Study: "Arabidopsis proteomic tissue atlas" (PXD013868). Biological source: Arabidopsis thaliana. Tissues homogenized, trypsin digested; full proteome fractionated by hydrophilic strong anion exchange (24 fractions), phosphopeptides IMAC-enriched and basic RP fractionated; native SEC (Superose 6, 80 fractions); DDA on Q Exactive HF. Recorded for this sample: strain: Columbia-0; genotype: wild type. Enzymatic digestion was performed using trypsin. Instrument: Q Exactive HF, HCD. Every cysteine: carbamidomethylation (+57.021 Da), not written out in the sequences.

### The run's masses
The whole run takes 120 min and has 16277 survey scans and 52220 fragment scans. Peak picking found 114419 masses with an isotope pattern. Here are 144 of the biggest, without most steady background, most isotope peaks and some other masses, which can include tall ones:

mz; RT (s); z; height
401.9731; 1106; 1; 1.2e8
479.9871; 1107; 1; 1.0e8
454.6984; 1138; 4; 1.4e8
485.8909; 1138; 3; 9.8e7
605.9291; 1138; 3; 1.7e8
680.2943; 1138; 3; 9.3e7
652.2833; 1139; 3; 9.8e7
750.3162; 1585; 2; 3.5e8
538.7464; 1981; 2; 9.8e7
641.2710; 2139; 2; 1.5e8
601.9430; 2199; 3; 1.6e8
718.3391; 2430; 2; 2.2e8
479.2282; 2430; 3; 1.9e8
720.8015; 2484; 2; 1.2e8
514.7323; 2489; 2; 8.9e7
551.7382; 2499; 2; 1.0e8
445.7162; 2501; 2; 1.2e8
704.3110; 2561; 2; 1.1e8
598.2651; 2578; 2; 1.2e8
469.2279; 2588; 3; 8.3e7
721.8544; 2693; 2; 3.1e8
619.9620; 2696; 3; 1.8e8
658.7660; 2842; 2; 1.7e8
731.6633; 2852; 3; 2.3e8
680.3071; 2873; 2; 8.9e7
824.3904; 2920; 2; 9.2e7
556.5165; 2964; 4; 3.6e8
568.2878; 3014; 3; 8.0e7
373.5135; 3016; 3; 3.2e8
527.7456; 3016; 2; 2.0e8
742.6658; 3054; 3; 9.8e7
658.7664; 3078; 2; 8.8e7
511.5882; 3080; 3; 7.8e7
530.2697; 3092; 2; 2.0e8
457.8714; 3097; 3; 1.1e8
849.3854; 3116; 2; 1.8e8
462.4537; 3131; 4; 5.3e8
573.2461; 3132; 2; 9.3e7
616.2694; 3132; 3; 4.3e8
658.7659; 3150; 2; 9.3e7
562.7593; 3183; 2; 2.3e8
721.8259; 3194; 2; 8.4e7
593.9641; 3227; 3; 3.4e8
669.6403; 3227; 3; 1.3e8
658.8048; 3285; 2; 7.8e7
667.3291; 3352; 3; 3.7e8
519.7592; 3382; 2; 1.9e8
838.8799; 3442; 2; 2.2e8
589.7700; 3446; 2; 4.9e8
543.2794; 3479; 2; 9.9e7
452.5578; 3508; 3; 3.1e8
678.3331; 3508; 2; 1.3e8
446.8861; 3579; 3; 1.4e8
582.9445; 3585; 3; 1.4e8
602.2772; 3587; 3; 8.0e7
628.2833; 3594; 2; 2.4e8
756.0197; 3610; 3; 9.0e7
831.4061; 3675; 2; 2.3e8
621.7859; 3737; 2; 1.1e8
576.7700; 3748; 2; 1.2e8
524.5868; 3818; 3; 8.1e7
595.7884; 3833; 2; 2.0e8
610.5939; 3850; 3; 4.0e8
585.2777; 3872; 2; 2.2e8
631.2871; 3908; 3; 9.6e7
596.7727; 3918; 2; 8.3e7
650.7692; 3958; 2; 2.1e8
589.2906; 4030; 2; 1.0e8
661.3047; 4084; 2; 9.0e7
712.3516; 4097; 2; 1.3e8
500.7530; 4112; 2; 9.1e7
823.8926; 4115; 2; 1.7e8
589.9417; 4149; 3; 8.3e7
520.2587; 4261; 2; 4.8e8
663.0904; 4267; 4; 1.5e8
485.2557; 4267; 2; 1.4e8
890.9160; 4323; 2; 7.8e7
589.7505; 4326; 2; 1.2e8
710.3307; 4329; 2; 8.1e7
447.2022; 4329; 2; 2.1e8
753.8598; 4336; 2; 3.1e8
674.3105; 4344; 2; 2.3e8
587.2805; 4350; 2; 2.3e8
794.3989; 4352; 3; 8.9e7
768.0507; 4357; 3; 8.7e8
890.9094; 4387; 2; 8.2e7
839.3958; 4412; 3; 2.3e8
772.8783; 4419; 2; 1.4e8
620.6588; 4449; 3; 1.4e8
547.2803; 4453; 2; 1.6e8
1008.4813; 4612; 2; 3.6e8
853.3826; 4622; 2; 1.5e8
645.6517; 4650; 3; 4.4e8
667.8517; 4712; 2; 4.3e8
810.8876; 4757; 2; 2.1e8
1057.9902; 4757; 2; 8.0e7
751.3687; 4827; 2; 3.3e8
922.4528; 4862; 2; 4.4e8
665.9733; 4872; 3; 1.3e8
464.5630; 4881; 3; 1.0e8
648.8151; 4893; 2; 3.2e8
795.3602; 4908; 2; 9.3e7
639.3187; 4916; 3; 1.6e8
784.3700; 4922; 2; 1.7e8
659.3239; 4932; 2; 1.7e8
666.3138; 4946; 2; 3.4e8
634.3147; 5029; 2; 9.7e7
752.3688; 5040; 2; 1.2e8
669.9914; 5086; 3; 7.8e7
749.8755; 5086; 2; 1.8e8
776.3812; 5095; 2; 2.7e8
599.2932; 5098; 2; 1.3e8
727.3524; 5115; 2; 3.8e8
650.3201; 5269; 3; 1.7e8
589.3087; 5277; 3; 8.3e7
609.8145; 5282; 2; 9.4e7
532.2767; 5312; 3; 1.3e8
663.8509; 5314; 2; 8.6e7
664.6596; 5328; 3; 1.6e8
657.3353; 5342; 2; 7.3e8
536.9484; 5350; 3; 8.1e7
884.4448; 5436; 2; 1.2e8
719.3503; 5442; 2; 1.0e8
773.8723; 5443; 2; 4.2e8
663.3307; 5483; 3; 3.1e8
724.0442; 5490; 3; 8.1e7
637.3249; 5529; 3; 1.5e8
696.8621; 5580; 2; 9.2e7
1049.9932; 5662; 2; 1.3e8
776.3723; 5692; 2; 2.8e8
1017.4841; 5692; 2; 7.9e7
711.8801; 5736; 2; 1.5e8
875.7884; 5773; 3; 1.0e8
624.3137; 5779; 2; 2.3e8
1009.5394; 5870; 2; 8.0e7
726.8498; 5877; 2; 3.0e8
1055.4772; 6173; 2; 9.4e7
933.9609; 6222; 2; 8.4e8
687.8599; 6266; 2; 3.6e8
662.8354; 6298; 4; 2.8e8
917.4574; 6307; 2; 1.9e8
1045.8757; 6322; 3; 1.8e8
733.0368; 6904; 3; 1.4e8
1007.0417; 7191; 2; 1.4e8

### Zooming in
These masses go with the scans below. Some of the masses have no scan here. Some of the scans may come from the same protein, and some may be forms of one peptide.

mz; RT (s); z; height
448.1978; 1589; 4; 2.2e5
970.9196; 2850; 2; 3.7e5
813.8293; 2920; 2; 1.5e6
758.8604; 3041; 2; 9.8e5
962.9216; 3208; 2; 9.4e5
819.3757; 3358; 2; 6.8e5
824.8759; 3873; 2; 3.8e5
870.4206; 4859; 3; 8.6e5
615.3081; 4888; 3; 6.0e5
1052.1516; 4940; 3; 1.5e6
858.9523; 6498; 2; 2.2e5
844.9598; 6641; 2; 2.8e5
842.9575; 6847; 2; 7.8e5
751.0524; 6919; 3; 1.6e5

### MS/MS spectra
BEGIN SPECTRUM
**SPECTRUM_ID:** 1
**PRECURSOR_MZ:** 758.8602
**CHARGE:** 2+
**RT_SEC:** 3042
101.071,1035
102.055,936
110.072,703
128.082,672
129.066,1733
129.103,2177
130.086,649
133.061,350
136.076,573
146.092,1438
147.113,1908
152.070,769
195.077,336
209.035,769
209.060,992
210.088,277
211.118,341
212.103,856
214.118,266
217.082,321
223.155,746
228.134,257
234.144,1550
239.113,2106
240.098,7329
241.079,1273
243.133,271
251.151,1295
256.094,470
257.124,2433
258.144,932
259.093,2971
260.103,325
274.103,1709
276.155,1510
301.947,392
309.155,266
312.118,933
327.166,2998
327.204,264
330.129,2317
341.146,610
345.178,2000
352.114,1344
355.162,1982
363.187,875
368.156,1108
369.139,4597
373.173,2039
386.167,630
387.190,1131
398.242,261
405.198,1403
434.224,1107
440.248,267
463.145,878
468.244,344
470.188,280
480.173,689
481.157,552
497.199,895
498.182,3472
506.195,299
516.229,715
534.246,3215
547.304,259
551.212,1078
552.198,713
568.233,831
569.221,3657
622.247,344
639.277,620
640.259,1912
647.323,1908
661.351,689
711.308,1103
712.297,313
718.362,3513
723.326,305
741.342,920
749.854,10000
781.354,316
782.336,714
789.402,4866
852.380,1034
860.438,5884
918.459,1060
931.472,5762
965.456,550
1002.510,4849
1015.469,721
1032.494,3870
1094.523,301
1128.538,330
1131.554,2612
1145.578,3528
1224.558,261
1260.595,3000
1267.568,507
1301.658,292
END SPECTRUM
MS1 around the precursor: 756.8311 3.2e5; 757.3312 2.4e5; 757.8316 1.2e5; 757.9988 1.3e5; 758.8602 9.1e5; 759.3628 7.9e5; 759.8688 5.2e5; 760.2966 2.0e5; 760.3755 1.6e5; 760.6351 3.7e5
Assignments: y1 +K (147.113), y2 +E (276.155), y3 +E (405.198), y4 +E (534.246), y5 +I (647.323), y6 +A (718.362), y7 +A (789.402), y8 +A (860.438), y9 +A (931.472), y10 +A (1002.510), y11 +E (1131.554), y12 +E (1260.595), b2 +QQ (257.124), b3 +E (386.167), y1-H2O (129.103), y1-NH3 (130.086), y2-H2O (258.144), y3-H2O (387.190), y4-H2O (516.229), b2-H2O (239.113), b2-NH3 (240.098), b3-H2O (368.156), b3-NH3 (369.139), b4-H2O (497.199), b4-NH3 (498.182), b5-H2O (568.233), b5-NH3 (569.221), b6-H2O (639.277), b6-NH3 (640.259), b8-H2O (781.354), b8-NH3 (782.336), b9-H2O (852.380), a1 (101.071), parent-H2O^2 (749.854), int. AAA (214.118), int. EE-H2O (241.079), int. IE (243.133), int. EE (259.093), int. EEA-H2O (312.118), int. AAAI (327.204), int. EEA (330.129), Imm-E (102.055)
Possible peptides:
1. QQEEAAAAAIEEEK, 99%
Source protein: Uncharacterized protein (AXX17_At5g05610, A0A178UFW7)
Apparently also in the isolation window: ESGVINEQNLAESK (2+, m/z 759.37): b2 (217.082), y2 (234.144), b3 (274.103), y3 (363.187), b4 (373.173), y4 (434.224), y6 (661.351), y8 (918.459), y9 (1032.494), y10 (1145.578)

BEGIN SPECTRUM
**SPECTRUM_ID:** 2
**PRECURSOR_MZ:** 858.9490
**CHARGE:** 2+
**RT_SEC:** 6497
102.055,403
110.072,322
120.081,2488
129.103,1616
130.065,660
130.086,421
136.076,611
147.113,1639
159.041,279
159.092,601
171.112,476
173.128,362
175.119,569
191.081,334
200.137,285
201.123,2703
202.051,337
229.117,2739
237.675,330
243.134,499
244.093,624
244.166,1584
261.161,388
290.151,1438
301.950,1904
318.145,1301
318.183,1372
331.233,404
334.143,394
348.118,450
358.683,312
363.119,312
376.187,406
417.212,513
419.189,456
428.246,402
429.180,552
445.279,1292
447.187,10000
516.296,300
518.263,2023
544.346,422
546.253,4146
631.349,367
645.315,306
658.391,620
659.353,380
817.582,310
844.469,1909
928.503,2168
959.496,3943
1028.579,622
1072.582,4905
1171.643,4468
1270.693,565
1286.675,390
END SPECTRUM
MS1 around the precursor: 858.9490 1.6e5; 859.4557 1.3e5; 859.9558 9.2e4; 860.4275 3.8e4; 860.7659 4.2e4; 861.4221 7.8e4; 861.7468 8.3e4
Assignments: y1 +K (147.113), y3 +AI (331.233), y4 +N (445.279), y5 +V (544.346), y6 +N (658.391), y7 +W (844.469), y8 +D (959.496), y9 +L (1072.582), y10 +V (1171.643), y11 +V (1270.693), b2 +VE (229.117), b3 +W(diox) (447.187), b4 +V (546.253), b5 +V (645.315), y1-H2O (129.103), y1-NH3 (130.086), y4-NH3 (428.246), b3-H2O (429.180), a2 (201.123), a3 (419.189), a4 (518.263), int. W(diox)V-CO (290.151), int. W(diox)V (318.145), int. EW(diox) (348.118), int. W(diox)VV (417.212), Imm-E (102.055), Imm-W (159.092)
Possible peptides:
1. VEW(diox)VVLDWNVNAIK, 90%
Source protein: GCN5-related N-acetyltransferase 8 (GNAT8, Q9ZV06)

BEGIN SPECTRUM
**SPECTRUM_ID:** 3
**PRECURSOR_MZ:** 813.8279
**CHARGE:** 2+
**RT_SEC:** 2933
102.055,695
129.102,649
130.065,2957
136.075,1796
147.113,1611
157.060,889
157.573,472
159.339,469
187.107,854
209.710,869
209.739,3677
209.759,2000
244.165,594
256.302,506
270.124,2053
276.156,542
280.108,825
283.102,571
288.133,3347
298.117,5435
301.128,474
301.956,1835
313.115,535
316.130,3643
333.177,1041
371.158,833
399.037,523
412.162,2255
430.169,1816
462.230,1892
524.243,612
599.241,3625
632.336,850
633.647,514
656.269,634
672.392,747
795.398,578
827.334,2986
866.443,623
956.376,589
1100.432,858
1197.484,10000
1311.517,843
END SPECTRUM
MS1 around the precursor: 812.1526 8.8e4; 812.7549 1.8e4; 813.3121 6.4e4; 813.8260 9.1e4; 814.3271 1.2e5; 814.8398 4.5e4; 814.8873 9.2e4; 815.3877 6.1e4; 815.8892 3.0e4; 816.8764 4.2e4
Assignments: y1 +K (147.113), y2 +E (276.156), y3 +G (333.177), y5 +CY (656.269), y7 +GN (827.334), y8 +E (956.376), y10 +GS (1100.432), y11 +P (1197.484), y11^2 (599.241), y12 +N (1311.517), b2 +EW (316.130), b3 +N (430.169), y1-H2O (129.102), b2-H2O (298.117), b3-H2O (412.162), a1 (102.055), a2 (288.133), int. WN (301.128), int. PGSE (371.158), Imm-Y (136.075)
Possible peptides:
1. EWNPGSEGNCYGEK, 99%
Source protein: Protein trichome birefringence-like 35 (TBL35, Q8RXQ1)

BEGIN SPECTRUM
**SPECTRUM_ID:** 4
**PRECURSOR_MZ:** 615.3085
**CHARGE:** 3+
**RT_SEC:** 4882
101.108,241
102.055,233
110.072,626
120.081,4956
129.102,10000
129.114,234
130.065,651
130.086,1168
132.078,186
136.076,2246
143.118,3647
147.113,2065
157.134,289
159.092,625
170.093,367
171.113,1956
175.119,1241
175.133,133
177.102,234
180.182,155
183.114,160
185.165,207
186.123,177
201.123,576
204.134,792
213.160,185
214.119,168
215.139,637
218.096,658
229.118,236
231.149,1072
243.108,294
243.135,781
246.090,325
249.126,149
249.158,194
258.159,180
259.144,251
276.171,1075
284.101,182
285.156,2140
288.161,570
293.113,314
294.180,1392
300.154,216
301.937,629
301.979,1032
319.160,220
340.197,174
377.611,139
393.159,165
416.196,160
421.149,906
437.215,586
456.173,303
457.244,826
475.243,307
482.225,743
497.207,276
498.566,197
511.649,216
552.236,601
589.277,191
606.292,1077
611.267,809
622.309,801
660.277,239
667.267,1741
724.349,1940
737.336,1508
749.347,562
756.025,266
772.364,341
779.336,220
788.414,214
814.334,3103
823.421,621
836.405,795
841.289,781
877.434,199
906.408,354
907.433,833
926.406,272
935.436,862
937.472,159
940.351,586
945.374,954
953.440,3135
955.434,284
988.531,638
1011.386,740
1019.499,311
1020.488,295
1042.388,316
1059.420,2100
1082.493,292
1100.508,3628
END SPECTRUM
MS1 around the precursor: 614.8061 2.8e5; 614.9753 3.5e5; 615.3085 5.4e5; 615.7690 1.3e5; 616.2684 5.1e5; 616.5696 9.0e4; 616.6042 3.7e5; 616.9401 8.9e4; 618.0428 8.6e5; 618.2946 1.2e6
Assignments: y1 +K (147.113), y2 +G (204.134), y3 +D (319.160), y4 +Y (482.225), y5 +E (611.267), y6 +I (724.349), y7 +V (823.421), b5 (606.292), b7 +WN (906.408), b8 +L (1019.499), y1-H2O (129.102), y1-NH3 (130.086), y2-H2O (186.123), b2-NH3 (183.114), a1 (101.108), Imm-E (102.055), Imm-Y (136.076), Imm-W (159.092)
Possible peptides:
1. KAYENWNLVIEYDGK at M+2, 99%
Source protein: Calmodulin-binding protein 60 B (CBP60B, Q9FKL6)

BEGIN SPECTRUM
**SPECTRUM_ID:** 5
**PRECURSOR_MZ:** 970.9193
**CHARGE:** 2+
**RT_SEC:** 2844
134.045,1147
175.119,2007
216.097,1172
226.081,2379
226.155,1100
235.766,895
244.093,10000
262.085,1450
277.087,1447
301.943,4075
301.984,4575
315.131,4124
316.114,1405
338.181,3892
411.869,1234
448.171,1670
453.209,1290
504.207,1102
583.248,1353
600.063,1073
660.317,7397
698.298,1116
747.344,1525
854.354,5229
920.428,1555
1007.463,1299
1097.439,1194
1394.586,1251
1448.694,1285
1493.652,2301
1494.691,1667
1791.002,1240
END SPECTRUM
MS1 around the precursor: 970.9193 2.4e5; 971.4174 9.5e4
Assignments: y1 +D (134.045), y4 +NEA (448.171), b2 +M(ox)E (277.087), b4 +NL (504.207), b5 +R (660.317), b7 +PY (920.428), b8 +S (1007.463), b12 (1394.586), b13 +V (1493.652), b13^2 (747.344), y3-H2O (316.114), int. NEA (315.131)
Possible peptides:
1. M(ox)ENLRPYSGSDQVNEAD, 99%
Source protein: Probable inactive receptor kinase At1g48480 (RKL1, Q9LP77)

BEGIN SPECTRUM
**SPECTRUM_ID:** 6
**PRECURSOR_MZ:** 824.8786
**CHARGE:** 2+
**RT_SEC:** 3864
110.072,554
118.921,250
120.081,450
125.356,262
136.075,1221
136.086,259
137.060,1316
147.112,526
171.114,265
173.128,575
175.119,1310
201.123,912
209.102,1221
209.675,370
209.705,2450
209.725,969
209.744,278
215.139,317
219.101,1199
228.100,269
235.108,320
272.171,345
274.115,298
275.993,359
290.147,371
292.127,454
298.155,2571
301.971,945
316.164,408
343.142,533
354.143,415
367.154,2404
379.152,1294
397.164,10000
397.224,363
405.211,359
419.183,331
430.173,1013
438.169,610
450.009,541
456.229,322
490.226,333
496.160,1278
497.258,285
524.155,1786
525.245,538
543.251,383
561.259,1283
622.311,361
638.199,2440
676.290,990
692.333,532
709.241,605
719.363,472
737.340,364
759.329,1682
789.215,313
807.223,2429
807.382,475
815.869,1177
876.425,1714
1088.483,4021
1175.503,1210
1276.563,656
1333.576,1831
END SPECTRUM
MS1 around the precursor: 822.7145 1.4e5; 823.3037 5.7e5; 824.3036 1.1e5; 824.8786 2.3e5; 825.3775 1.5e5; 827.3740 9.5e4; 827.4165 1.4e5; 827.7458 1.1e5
Assignments: y1 +R (175.119), y2 +D (290.147), y3 +E (419.183), y4 +A (490.226), y6 +DA (676.290), y11 (1175.503), y12 +T (1276.563), y13 +G (1333.576), b2 +IW(ox) (316.164), b5 +GTS (561.259), b10 (1088.483), y14-H2O^2 (759.329), b2-H2O (298.155), b4-H2O (456.229), b5-H2O (543.251), parent-H2O^2 (815.869)
Possible peptides:
1. IW(ox)GTSPDSIDAAEDR, 75%
2. something else, 25%
Source protein: Carbamoyl phosphate synthase arginine-specific large chain, chloroplastic (CARB, Q42601), if the peptide is right

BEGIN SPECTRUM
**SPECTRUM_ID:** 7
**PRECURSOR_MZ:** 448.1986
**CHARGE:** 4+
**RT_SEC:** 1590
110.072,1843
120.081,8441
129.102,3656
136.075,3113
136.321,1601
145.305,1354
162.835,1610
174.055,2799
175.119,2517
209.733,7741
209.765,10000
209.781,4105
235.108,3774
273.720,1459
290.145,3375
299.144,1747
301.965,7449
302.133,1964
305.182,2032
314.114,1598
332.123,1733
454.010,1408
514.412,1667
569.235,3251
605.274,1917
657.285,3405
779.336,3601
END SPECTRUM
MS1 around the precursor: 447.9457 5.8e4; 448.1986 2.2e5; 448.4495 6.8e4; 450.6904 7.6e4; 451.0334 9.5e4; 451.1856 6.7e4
Assignments: no ion series assigned
Possible peptides: no confident match

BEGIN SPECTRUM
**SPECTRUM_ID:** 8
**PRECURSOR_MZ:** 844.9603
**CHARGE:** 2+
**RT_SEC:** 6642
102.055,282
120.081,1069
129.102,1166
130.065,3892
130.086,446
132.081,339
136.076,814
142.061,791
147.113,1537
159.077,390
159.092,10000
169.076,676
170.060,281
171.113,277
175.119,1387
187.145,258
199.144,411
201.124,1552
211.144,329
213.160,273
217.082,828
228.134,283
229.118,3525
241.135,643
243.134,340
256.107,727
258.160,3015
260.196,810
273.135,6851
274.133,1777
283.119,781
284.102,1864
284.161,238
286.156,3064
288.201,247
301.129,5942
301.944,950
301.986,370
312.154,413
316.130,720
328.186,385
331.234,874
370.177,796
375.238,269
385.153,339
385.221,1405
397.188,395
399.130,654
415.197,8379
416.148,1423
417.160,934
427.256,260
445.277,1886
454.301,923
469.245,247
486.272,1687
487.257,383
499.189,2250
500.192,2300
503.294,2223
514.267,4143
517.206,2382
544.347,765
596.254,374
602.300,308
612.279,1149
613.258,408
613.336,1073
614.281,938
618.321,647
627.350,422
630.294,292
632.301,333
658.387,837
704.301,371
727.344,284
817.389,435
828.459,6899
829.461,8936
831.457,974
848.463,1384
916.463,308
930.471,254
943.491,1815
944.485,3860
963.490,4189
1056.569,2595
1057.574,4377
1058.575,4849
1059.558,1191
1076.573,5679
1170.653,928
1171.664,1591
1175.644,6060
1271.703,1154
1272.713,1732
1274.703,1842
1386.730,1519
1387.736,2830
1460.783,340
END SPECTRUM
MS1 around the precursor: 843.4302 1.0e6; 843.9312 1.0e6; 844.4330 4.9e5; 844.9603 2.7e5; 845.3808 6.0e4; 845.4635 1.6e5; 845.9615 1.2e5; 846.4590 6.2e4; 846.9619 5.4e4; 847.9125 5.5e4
Relative to scan 2, this peptide measures about 27.98 Da lighter. Shared peaks include that scan's b2, y1, y3, y4, y5 and y6.
Assignments: y1 +K (147.113), y2 +I (260.196), y3 +A (331.234), y4 +N (445.277), y5 +V (544.347), y6 +N (658.387), y7 +W(kyn) (848.463), y8 +D (963.490), y9 +L (1076.573), y10 +V (1175.644), y11 +V (1274.703), y12 +W (1460.783), b2 +VE (229.118), b3 +W (415.197), b4 +V (514.267), b5 +V (613.336), y1-H2O (129.102), y1-NH3 (130.086), y9-NH3 (1059.558), b3-H2O (397.188), a2 (201.124), a4 (486.272), int. VLD (328.186), int. WVV (385.221), int. VVLD (427.256), Imm-E (102.055), Imm-W (159.092)
Possible peptides:
1. VEWVVLDW(kyn)NVNAIK, 90%
Source protein: GCN5-related N-acetyltransferase 8 (GNAT8, Q9ZV06)

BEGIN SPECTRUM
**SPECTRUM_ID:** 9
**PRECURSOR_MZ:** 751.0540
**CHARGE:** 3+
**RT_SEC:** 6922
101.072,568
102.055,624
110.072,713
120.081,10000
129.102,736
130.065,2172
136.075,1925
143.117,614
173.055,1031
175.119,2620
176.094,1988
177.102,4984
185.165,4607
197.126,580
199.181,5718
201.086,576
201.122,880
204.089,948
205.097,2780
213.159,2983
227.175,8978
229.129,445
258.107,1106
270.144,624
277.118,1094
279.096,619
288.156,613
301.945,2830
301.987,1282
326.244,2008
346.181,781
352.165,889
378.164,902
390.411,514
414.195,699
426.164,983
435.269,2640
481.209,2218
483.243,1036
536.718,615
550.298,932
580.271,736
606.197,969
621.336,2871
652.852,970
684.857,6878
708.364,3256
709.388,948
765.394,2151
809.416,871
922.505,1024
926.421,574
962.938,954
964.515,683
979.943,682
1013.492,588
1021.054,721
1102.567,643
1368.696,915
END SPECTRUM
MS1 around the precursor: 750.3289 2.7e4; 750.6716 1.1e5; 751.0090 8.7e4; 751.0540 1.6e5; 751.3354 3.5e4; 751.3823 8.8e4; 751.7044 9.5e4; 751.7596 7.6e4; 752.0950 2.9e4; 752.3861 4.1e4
Assignments: y1 +R (175.119), y3 +GN (346.181), y4 +H (483.243), y13 (1368.696), y13^2 (684.857), b2 +LL (227.175), b3 +V (326.244), y13-CH4SO^2 (652.852), a2 (199.181), int. LV-CO (185.165), int. SL (201.122), int. LV (213.159), int. SLS-H2O (270.144), int. YD (279.096), int. SLS (288.156), int. VYD (378.164), int. YDF (426.164), int. ALLH (435.269), Imm-H (110.072), Imm-F (120.081), Imm-Y (136.075)
Possible peptides:
1. LLVYDFMPM(ox)GSLSALLHGNR at M+1, 80%
2. something else, 20%
Source protein: Probable inactive receptor kinase At1g48480 (RKL1, Q9LP77), if the peptide is right

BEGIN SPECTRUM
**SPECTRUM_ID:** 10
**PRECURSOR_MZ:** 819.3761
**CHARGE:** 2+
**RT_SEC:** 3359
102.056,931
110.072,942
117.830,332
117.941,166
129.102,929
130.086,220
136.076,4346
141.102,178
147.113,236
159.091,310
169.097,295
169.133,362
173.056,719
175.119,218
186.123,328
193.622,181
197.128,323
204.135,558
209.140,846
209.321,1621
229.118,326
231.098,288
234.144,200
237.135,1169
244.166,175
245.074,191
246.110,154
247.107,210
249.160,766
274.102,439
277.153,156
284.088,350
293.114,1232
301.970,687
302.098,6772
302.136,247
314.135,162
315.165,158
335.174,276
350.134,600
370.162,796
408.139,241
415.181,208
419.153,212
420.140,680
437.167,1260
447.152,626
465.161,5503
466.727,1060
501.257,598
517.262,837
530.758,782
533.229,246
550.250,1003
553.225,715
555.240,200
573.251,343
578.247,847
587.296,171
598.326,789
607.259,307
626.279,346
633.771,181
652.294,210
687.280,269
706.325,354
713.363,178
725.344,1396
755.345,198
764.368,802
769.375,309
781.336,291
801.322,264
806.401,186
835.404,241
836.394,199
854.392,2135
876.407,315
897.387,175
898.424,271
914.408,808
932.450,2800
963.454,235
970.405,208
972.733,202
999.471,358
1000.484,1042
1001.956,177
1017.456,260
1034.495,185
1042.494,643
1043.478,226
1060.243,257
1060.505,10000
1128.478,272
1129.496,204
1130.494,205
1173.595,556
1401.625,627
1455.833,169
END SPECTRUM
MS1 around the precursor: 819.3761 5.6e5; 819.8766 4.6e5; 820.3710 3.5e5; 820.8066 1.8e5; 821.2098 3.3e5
Assignments: y1 +K (147.113), y5 (598.326), y6 +D (713.363), y8 +SY (963.454), y9 +P (1060.505), y9^2 (530.758), y10 +I (1173.595), y10^2 (587.296), b2 +DG (173.056), b3 +E (302.098), b4 +Y (465.161), b5 +I (578.247), y1-H2O (129.102), y1-NH3 (130.086), y9-H2O (1042.494), y9-NH3 (1043.478), b3-H2O (284.088), b4-H2O (447.152), a3 (274.102), a4 (437.167), a5 (550.250), int. YI-CO (249.160), int. YI (277.153), int. EY (293.114), int. GEY (350.134), Imm-E (102.056), Imm-H (110.072), Imm-Y (136.076)
Possible peptides:
1. DGEYIPSYDSHNIK, 99%
Source protein: Uncharacterized protein (AXX17_At5g05610, A0A178UFW7)

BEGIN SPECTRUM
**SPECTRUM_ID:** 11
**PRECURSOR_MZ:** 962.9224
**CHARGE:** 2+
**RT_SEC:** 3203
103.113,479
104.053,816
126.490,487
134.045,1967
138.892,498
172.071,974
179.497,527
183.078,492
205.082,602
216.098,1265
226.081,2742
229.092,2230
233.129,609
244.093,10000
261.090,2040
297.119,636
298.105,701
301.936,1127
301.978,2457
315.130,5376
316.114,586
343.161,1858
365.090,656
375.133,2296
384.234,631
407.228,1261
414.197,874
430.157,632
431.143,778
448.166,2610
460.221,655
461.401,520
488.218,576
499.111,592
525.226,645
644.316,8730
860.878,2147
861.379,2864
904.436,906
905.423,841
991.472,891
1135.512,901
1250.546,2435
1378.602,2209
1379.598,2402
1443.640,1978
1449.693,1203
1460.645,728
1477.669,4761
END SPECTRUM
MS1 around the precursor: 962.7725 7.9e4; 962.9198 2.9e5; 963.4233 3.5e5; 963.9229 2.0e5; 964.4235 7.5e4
Compared with scan 5, this peptide measures about 15.99 Da lighter. Shared peaks include that scan's y1 and y4. Shifted by that mass: scan 5's b2 to 261.090, b4 to 488.218, b5 to 644.316, b7 to 904.436, b8 to 991.472.
Assignments: y1 +D (134.045), y2 +A (205.082), y4 +NE (448.166), b2 +ME (261.090), b3 +N (375.133), b4 +L (488.218), b5 +R (644.316), b7 +PY (904.436), b8 +S (991.472), b10 +GS (1135.512), b11 +D (1250.546), b12 +Q (1378.602), b13 +V (1477.669), b15^2 +NE (860.878), y3-H2O (316.114), y4-H2O (430.157), y4-NH3 (431.143), b13-NH3 (1460.645), a4 (460.221), int. EN-CO (216.098), int. EN-H2O (226.081), int. EN (244.093), int. NEA-H2O (297.119), int. NEA (315.130), int. DQV (343.161), int. NLR (384.234), int. VNEA (414.197), Imm-M (104.053), b15^2 M+1 (861.379), b12 M+1 (1379.598)
Possible peptides:
1. MENLRPYSGSDQVNEAD, 99%
Source protein: Probable inactive receptor kinase At1g48480 (RKL1, Q9LP77)

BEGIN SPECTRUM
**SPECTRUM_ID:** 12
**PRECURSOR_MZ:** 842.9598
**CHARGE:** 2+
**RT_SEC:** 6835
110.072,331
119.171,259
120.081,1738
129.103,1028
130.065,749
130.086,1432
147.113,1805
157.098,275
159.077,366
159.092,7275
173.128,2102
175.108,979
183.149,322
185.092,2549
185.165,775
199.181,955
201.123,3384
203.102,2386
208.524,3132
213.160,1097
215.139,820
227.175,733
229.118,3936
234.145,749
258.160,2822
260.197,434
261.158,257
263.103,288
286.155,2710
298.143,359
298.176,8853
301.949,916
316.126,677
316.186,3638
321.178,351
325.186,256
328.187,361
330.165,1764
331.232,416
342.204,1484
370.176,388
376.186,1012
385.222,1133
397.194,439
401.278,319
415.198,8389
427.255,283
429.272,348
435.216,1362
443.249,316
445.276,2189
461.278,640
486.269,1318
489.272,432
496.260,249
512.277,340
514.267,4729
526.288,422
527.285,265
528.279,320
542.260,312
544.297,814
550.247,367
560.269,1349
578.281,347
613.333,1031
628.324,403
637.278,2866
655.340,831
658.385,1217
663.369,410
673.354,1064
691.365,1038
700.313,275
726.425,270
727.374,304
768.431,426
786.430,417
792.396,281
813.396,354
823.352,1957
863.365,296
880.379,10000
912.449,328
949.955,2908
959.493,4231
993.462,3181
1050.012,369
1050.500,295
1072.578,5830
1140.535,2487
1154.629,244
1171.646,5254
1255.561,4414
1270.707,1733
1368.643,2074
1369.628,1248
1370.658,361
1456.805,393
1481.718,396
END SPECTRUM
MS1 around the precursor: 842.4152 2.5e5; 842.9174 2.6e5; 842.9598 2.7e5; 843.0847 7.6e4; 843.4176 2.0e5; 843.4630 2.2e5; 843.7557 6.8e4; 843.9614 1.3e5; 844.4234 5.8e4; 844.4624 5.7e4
Compared with scan 8, this peptide measures about 4.00 Da lighter. Shared peaks include scan 8's b3, b4, b5, y1, y2, y3, y4 and y6. Moved by the same mass: that scan's y8 to 959.493, y9 to 1072.578, y10 to 1171.646, y11 to 1270.707, y12 to 1456.805.
Assignments: y1 +K (147.113), y2 +I (260.197), y3 +A (331.232), y4 +N (445.276), y6 +NV (658.385), y8 +DW (959.493), y9 +L (1072.578), y10 +V (1171.646), y11 +V (1270.707), y12 +W (1456.805), b2 +VE (229.118), b3 +W (415.198), b4 +V (514.267), b5 +V (613.333), b6 +L (726.425), y1-H2O (129.103), y1-NH3 (130.086), y9-NH3^2 (528.279), y10-NH3 (1154.629), b4-H2O (496.260), a2 (201.123), a4 (486.269), int. VLD (328.187), int. WVV (385.222), int. VVLD (427.255), Imm-W (159.092)
Possible peptides:
1. VEWVVLDWNVNAIK, 99%
Source protein: GCN5-related N-acetyltransferase 8 (GNAT8, Q9ZV06)

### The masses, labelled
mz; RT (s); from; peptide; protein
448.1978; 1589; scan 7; no label; -
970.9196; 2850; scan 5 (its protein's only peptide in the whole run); M(ox)ENLRPYSGSDQVNEAD; RKL1 (rests on one peptide)
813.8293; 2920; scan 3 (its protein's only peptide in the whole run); EWNPGSEGNCYGEK; TBL35 (rests on one peptide)
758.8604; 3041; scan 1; QQEEAAAAAIEEEK; Uncharacterized protein (A0A178UFW7)
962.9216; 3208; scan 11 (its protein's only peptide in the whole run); MENLRPYSGSDQVNEAD; RKL1 (rests on one peptide)
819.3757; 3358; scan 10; DGEYIPSYDSHNIK; Uncharacterized protein (A0A178UFW7)
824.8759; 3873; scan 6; IW(ox)GTSPDSIDAAEDR (uncertain); CARB, if the peptide is right
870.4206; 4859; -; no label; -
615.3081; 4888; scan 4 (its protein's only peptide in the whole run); KAYENWNLVIEYDGK at M+2; CBP60B (rests on one peptide)
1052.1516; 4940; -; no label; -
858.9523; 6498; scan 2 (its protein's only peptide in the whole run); VEW(diox)VVLDWNVNAIK; GNAT8 (rests on one peptide)
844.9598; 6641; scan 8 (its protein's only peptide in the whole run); VEWVVLDW(kyn)NVNAIK; GNAT8 (rests on one peptide)
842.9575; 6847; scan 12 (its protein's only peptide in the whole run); VEWVVLDWNVNAIK; GNAT8 (rests on one peptide)
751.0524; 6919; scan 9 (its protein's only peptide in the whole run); LLVYDFMPM(ox)GSLSALLHGNR at M+1 (uncertain); RKL1, if the peptide is right (rests on one peptide)

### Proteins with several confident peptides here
- Scans 1 and 10: 2 peptides of Uncharacterized protein (AXX17_At5g05610, A0A178UFW7). These scans cover residues 76-89 and 322-335 of its 663 residues.